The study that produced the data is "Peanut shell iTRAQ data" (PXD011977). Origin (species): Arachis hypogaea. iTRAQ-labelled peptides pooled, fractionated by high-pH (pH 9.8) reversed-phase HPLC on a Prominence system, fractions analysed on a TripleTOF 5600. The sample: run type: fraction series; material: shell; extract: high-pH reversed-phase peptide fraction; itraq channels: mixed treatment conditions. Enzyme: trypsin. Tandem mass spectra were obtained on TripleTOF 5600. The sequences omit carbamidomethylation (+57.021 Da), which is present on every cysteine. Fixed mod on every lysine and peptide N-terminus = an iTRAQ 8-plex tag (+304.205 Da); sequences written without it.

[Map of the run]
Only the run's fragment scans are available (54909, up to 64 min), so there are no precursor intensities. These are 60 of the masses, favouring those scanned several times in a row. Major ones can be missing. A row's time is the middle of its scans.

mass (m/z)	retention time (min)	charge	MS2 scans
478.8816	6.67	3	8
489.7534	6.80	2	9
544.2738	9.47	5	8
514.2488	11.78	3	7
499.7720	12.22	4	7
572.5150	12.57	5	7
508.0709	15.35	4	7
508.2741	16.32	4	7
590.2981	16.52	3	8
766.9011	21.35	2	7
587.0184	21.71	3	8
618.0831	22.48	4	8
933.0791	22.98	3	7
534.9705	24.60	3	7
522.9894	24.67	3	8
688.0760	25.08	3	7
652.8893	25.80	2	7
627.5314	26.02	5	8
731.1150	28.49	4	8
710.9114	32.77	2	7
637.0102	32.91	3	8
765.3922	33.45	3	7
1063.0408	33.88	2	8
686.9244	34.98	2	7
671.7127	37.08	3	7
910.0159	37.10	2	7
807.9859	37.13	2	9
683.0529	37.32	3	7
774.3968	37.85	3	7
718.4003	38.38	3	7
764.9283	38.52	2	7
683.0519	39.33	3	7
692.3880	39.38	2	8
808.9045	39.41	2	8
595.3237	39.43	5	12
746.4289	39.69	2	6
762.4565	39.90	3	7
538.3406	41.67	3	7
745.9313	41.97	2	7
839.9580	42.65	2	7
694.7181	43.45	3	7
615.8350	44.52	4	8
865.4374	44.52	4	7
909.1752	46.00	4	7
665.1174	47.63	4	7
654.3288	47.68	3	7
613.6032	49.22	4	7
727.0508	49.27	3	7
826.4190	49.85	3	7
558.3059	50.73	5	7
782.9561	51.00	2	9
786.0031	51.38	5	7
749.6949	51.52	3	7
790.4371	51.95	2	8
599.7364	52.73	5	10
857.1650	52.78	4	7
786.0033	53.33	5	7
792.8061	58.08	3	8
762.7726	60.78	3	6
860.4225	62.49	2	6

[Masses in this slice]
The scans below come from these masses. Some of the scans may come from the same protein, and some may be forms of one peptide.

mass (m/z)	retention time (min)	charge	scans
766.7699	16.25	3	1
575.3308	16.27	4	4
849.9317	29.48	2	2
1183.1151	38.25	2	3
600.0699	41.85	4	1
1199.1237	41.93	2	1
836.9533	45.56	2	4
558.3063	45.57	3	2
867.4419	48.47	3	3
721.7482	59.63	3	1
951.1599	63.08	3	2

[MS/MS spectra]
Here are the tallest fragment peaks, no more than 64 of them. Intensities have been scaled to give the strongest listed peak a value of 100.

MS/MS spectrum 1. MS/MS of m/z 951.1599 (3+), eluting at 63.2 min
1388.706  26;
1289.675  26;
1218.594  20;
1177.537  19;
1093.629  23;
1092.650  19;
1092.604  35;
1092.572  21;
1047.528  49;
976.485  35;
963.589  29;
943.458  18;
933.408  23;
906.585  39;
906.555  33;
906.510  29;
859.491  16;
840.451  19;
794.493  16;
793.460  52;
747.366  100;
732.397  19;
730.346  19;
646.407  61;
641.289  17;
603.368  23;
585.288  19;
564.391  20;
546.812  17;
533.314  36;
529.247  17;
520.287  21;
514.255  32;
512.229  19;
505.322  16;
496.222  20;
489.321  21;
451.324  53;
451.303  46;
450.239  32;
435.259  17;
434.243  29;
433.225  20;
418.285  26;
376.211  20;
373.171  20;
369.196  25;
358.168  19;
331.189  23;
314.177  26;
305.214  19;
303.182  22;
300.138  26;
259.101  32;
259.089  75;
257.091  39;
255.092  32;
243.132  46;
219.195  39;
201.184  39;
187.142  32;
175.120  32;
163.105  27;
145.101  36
Match: EVLFLGELEEVLEATQPAEFQR
Certainty: very high
Next best: none
Source protein: Serine/threonine protein phosphatase 2A regulatory subunit (Ahy_A02g005526, A0A445E6X2)
Peak identities: 175.12 y_1+; 303.18 y_2+; 450.24 y_3+; 747.37 y_6+; 976.49 y_8+; 1047.53 y_9+; 1388.71 y_12+; 533.31 b_2+; 646.41 b_3+; 906.56 b_5+; 963.59 b_6+; 1092.60 b_7+; 433.23 y_3-NH3+; 730.35 y_6-NH3+; 505.32 a_2+; 305.21 intact tag

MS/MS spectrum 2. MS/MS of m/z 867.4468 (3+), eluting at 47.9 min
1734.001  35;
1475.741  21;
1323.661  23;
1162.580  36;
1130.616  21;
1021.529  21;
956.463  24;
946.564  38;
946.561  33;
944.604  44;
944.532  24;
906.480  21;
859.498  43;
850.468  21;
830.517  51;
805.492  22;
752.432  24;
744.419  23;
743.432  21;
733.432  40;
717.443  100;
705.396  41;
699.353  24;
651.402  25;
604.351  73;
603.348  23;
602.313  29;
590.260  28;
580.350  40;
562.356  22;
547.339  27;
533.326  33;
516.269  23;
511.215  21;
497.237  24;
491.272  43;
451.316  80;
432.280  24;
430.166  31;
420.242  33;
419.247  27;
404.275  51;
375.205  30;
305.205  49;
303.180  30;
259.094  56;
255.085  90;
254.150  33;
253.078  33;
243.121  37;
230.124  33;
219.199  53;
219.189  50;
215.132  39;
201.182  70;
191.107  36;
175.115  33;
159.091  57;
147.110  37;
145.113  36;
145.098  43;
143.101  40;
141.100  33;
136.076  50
Match: DALIINWNATYDYYEK
Certainty: very high
Next best: none
Source protein: Alpha-1,4 glucan phosphorylase (Ahy_B10g105641, A0A444X8G9)
Peak identities: 451.32 y_1+; 580.35 y_2+; 743.43 y_3+; 906.48 y_4+; 1021.53 y_5+; 420.24 b_1+; 491.27 b_2+; 604.35 b_3+; 717.44 b_4+; 830.52 b_5+; 562.36 y_2-H2O+; 136.08 Imm-Y; 159.09 Imm-W

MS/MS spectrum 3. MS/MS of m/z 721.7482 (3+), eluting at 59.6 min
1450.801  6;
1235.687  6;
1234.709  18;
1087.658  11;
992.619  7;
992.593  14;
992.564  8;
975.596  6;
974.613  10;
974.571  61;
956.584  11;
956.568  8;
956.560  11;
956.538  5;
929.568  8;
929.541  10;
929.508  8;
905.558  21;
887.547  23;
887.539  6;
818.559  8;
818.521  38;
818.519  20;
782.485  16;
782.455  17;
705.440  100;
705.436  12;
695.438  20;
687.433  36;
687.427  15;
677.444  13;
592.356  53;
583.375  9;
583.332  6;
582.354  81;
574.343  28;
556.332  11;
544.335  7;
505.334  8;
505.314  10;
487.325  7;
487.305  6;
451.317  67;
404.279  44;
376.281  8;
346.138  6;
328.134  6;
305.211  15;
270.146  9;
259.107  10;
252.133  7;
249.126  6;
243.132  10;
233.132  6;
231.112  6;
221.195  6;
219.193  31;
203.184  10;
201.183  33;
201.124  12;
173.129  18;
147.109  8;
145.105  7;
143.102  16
Match: VTSLLSSLEFSIMK
Certainty: very high
Next best: none
Source protein: acylaminoacyl-peptidase (Ahy_B02g060597, A0A445AJ02)
Peak identities: 451.32 y_1+; 582.35 y_2+; 695.44 y_3+; 782.49 y_4+; 929.54 y_5+; 404.28 b_1+; 505.33 b_2+; 592.36 b_3+; 705.44 b_4+; 818.52 b_5+; 905.56 b_6+; 992.59 b_7+; 1234.71 b_9+; 487.33 b_2-H2O+; 574.34 b_3-H2O+; 687.43 b_4-H2O+; 887.55 b_6-H2O+; 974.57 b_7-H2O+; 1087.66 b_8-H2O+; 1450.80 b_11-H2O+; 376.28 a_1+; 677.44 a_4+; 173.13 internal SL-CO; 201.12 internal SL; 243.13 internal LE; 305.21 intact tag

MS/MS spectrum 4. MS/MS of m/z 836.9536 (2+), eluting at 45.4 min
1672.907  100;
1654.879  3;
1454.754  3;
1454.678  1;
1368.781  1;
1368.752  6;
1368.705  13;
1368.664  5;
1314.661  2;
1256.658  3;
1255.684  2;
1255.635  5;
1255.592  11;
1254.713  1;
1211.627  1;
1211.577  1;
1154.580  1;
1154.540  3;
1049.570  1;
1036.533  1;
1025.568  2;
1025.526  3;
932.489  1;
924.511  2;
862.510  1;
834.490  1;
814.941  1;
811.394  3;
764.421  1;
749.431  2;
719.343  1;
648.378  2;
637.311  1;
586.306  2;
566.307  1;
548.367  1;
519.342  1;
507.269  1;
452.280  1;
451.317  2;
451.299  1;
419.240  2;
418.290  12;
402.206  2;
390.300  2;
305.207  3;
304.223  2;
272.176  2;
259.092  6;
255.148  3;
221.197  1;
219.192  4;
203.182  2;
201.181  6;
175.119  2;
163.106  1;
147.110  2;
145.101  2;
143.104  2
Match: LTETISSAFFPR
Certainty: very high
Next best: none
Source protein: acylaminoacyl-peptidase (Ahy_B02g060597, A0A445AJ02)
Peak identities: 175.12 y_1+; 272.18 y_2+; 419.24 y_3+; 566.31 y_4+; 811.39 y_7+; 924.51 y_8+; 1025.53 y_9+; 1154.58 y_10+; 1255.64 y_11+; 418.29 b_1+; 519.34 b_2+; 648.38 b_3+; 749.43 b_4+; 862.51 b_5+; 1254.71 b_9+; 255.15 y_2-NH3+; 390.30 a_1+; 1672.91 prec+

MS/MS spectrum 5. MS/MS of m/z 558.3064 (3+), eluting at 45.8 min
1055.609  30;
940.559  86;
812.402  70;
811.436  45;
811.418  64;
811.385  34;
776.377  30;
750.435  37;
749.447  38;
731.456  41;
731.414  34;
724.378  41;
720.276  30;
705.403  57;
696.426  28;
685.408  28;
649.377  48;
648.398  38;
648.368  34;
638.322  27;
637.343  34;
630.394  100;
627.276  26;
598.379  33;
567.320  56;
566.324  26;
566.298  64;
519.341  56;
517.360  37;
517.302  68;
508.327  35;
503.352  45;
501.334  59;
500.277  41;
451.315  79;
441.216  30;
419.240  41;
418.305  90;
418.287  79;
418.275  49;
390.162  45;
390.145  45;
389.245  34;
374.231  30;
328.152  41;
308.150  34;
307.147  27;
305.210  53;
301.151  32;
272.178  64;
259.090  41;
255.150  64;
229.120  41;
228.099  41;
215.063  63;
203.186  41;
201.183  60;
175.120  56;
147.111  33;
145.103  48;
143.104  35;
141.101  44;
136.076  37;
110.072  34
The same neutral mass as scan 4, in a different charge state and at about the same time. Recurring here: that scan's b_2+, b_4+, y_1+, y_3+ and y_4+.
Match: LTETISSAFFPR
Certainty: very high
Next best: none
Source protein: acylaminoacyl-peptidase (Ahy_B02g060597, A0A445AJ02)
Peak identities: 175.12 y_1+; 419.24 y_3+; 566.30 y_4+; 637.34 y_5+; 724.38 y_6+; 811.42 y_7+; 519.34 b_2+; 648.40 b_3+; 749.45 b_4+; 255.15 y_2-NH3+; 501.33 b_2-H2O+; 731.41 b_4-H2O+; 305.21 intact tag

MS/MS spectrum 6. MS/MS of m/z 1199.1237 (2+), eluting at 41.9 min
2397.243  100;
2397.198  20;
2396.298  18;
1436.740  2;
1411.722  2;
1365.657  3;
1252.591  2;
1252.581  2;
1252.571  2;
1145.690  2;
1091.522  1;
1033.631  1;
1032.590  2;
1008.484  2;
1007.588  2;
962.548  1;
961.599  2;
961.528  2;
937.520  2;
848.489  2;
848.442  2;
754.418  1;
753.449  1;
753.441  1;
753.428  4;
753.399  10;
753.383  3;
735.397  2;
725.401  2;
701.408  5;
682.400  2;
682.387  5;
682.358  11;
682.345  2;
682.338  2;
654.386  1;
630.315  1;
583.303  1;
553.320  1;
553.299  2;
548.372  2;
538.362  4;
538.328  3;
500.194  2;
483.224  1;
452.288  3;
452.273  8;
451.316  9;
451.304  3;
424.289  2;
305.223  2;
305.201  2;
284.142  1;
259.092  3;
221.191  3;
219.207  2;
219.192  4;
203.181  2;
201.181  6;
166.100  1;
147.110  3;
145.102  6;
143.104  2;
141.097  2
Match: FTEAPSAEDLALFYSK
Certainty: very high
Next best: none
Source protein: acylaminoacyl-peptidase (Ahy_B02g060597, A0A445AJ02)
Peak identities: 451.32 y_1+; 701.41 y_3+; 848.49 y_4+; 1032.59 y_6+; 1145.69 y_7+; 452.29 b_1+; 553.32 b_2+; 682.36 b_3+; 753.40 b_4+; 1252.59 b_9+; 1365.66 b_10+; 1436.74 b_11+; 735.40 b_4-H2O+; 424.29 a_1+; 654.39 a_3+

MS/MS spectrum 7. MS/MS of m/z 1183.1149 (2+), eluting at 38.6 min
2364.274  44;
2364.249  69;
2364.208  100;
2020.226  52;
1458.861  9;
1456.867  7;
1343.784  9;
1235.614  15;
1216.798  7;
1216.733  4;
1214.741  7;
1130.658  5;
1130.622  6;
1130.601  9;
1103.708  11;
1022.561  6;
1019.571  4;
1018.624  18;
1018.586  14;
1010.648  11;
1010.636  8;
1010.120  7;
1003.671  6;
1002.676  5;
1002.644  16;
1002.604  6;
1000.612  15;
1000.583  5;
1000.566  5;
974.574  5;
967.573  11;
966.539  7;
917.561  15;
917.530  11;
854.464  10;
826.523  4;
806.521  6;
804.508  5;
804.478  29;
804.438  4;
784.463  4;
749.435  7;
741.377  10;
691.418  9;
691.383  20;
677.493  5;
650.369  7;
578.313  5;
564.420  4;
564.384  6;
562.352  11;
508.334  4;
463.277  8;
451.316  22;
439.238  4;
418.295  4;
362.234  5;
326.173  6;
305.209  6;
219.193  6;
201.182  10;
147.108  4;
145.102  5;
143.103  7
Match: ICYILYPGDESIEGK
Certainty: high
Next best: none
Source protein: Alpha-1,4 glucan phosphorylase (Ahy_B10g105641, A0A444X8G9)
Peak identities: 451.32 y_1+; 508.33 y_2+; 966.54 y_6+; 418.30 b_1+; 741.38 b_3+; 854.46 b_4+; 967.57 b_5+; 1130.62 b_6+; 804.44 y_12-NH3++; 305.21 intact tag

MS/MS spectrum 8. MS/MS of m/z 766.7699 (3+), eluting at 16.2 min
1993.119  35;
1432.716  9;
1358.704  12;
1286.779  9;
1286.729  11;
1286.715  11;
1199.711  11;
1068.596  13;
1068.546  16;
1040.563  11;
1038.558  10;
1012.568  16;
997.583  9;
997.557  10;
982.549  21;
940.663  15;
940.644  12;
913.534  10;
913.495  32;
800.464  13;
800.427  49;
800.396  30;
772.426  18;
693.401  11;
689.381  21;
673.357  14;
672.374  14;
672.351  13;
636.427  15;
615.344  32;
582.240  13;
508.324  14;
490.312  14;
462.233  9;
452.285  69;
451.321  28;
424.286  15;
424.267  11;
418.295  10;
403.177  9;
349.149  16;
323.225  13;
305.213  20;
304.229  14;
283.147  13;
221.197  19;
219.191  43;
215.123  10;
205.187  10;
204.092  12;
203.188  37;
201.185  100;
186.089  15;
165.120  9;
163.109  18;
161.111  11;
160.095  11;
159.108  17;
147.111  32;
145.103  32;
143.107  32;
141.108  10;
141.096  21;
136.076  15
Match: FYGQIVSGSDGKK
Certainty: very high
Next best: none
Source protein: Alpha-1,4 glucan phosphorylase (Ahy_B10g105641, A0A444X8G9)
Peak identities: 451.32 y_1+; 940.64 y_3+; 1199.71 y_6+; 1286.73 y_7+; 693.40 y_8++; 452.29 b_1+; 615.34 b_2+; 672.37 b_3+; 800.43 b_4+; 913.50 b_5+; 1012.57 b_6+; 1358.70 b_10+; 424.29 a_1+; 772.43 a_4+; 349.15 internal YGQ; 462.23 internal YGQI; 136.08 Imm-Y; 305.21 intact tag

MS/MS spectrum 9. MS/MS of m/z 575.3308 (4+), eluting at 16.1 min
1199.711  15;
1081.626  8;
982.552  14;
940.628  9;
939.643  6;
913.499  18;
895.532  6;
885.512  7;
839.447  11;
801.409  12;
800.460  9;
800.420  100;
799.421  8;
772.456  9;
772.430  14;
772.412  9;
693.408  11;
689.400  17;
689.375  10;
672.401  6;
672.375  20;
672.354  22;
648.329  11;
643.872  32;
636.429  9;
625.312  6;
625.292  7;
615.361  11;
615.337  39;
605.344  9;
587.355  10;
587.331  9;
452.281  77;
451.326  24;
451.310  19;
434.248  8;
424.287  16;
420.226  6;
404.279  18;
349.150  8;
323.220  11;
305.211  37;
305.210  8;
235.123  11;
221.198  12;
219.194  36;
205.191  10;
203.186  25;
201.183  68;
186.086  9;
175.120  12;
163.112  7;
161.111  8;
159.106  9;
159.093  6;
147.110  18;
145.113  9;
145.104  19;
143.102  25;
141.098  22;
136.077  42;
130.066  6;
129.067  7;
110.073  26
The same neutral mass as scan 8, at another charge and at about the same time. Recurring here: that scan's b_2+, b_3+, b_4+, b_5+, y_1+, y_3+, y_6+ and y_8++.
Match: FYGQIVSGSDGKK
Certainty: very high
Next best: none
Source protein: Alpha-1,4 glucan phosphorylase (Ahy_B10g105641, A0A444X8G9)
Peak identities: 451.31 y_1+; 940.63 y_3+; 1199.71 y_6+; 643.87 y_7++; 693.41 y_8++; 452.28 b_1+; 615.34 b_2+; 672.38 b_3+; 800.42 b_4+; 913.50 b_5+; 424.29 a_1+; 587.36 a_2+; 885.51 a_5+; 349.15 internal YGQ; 136.08 Imm-Y; 305.21 intact tag

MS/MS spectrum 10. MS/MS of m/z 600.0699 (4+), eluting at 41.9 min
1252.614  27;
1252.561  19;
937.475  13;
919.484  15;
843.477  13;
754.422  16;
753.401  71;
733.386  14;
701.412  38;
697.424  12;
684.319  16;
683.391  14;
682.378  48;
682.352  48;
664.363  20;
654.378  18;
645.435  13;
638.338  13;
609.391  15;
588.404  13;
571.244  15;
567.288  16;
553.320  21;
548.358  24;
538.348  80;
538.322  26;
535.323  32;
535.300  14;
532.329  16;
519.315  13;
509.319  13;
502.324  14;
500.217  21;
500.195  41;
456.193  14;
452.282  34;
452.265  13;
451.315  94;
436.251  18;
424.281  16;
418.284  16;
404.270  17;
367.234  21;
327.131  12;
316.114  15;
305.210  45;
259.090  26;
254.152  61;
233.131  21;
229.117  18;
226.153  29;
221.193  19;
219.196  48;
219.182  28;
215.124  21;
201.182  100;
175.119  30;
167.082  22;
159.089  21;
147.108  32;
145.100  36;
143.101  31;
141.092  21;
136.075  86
The same neutral mass as scan 6, at another charge and at about the same time. Shared peaks include that scan's b_1+, b_2+, b_4+, b_9+, y_1+ and y_3+.
Match: FTEAPSAEDLALFYSK
Certainty: very high
Next best: none
Source protein: acylaminoacyl-peptidase (Ahy_B02g060597, A0A445AJ02)
Peak identities: 451.32 y_1+; 538.35 y_2+; 701.41 y_3+; 452.28 b_1+; 553.32 b_2+; 682.38 b_3+; 753.40 b_4+; 937.48 b_6+; 1252.61 b_9+; 683.39 y_3-H2O+; 535.32 b_2-H2O+; 664.36 b_3-H2O+; 919.48 b_6-H2O+; 424.28 a_1+; 654.38 a_3+; 316.11 internal AED; 500.20 internal PSAED; 136.08 Imm-Y; 305.21 intact tag

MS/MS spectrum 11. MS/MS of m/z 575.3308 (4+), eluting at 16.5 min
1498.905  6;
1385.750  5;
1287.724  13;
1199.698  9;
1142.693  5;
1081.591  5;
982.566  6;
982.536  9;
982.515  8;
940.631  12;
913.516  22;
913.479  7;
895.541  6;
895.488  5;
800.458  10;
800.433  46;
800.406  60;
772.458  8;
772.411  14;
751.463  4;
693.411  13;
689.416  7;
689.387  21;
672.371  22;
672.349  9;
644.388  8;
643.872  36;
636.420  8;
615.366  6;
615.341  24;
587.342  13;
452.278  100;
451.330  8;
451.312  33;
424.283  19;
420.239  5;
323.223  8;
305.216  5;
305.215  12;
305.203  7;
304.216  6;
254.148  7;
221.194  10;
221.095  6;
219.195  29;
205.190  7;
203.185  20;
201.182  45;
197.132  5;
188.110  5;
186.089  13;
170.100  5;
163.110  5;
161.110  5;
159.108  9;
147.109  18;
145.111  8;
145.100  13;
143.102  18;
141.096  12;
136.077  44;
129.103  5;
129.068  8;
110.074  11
The same precursor as scan 9 and at about the same time. The peaks in common include that scan's b_3+, b_4+, b_5+, y_1+, y_3+, y_6+, y_7++ and y_8++.
Match: FYGQIVSGSDGKK
Certainty: very high
Next best: none
Source protein: Alpha-1,4 glucan phosphorylase (Ahy_B10g105641, A0A444X8G9)
Peak identities: 451.31 y_1+; 940.63 y_3+; 1142.69 y_5+; 1199.70 y_6+; 643.87 y_7++; 693.41 y_8++; 1498.91 y_9+; 452.28 b_1+; 615.34 b_2+; 672.37 b_3+; 800.43 b_4+; 913.52 b_5+; 895.49 b_5-H2O+; 1081.59 b_7-H2O+; 424.28 a_1+; 587.34 a_2+; 136.08 Imm-Y

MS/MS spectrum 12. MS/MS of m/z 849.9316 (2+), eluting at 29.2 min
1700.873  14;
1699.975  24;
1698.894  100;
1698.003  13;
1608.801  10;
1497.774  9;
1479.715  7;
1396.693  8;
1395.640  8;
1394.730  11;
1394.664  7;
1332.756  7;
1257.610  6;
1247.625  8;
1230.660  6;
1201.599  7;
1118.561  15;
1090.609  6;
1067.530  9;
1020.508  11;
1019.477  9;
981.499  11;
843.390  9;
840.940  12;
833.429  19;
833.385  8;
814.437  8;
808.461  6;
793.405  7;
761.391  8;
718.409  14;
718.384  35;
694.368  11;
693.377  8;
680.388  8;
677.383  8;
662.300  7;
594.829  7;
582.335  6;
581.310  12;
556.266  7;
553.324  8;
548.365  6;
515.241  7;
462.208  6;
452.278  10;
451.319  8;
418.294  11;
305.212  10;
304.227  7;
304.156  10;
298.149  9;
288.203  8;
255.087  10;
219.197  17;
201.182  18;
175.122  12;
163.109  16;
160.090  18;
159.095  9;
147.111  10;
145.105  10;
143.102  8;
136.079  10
Match: FEVWN(deam)SSQLQR
Certainty: very high
Next best: none
Source protein: acylaminoacyl-peptidase (Ahy_B02g060597, A0A445AJ02)
Peak identities: 175.12 y_1+; 718.38 y_6+; 1019.48 y_8+; 1118.56 y_9+; 1247.63 y_10+; 452.28 b_1+; 680.39 b_3+; 981.50 b_5+; 1396.69 b_9+; 553.32 a_2+; 840.94 prec-H2O++; 305.21 intact tag

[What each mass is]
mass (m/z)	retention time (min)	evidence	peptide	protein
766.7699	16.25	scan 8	FYGQIVSGSDGKK	Alpha-1,4 glucan phosphorylase (A0A444X8G9)
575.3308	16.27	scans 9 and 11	FYGQIVSGSDGKK	Alpha-1,4 glucan phosphorylase (A0A444X8G9)
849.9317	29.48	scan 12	FEVWN(deam)SSQLQR	acylaminoacyl-peptidase (A0A445AJ02)
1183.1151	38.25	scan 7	ICYILYPGDESIEGK	Alpha-1,4 glucan phosphorylase (A0A444X8G9)
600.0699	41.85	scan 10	FTEAPSAEDLALFYSK	acylaminoacyl-peptidase (A0A445AJ02)
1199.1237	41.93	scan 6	FTEAPSAEDLALFYSK	acylaminoacyl-peptidase (A0A445AJ02)
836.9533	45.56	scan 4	LTETISSAFFPR	acylaminoacyl-peptidase (A0A445AJ02)
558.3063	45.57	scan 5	LTETISSAFFPR	acylaminoacyl-peptidase (A0A445AJ02)
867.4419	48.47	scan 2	DALIINWNATYDYYEK	Alpha-1,4 glucan phosphorylase (A0A444X8G9)
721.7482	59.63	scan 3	VTSLLSSLEFSIMK	acylaminoacyl-peptidase (A0A445AJ02)
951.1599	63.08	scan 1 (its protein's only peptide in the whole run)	EVLFLGELEEVLEATQPAEFQR	Serine/threonine protein phosphatase 2A regulatory subunit (A0A445E6X2) (rests on one peptide)

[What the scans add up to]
- Scans 2, 7, 8, 9 and 11: 3 peptides of Alpha-1,4 glucan phosphorylase (Ahy_B10g105641, A0A444X8G9). These scans cover residues 139-154, 280-292 and 355-369 of its 980 residues.
- Scans 3, 4, 5, 6, 10 and 12: 4 peptides of acylaminoacyl-peptidase (Ahy_B02g060597, A0A445AJ02). These scans cover residues 125-135, 310-321, 491-504 and 680-695 of its 772 residues.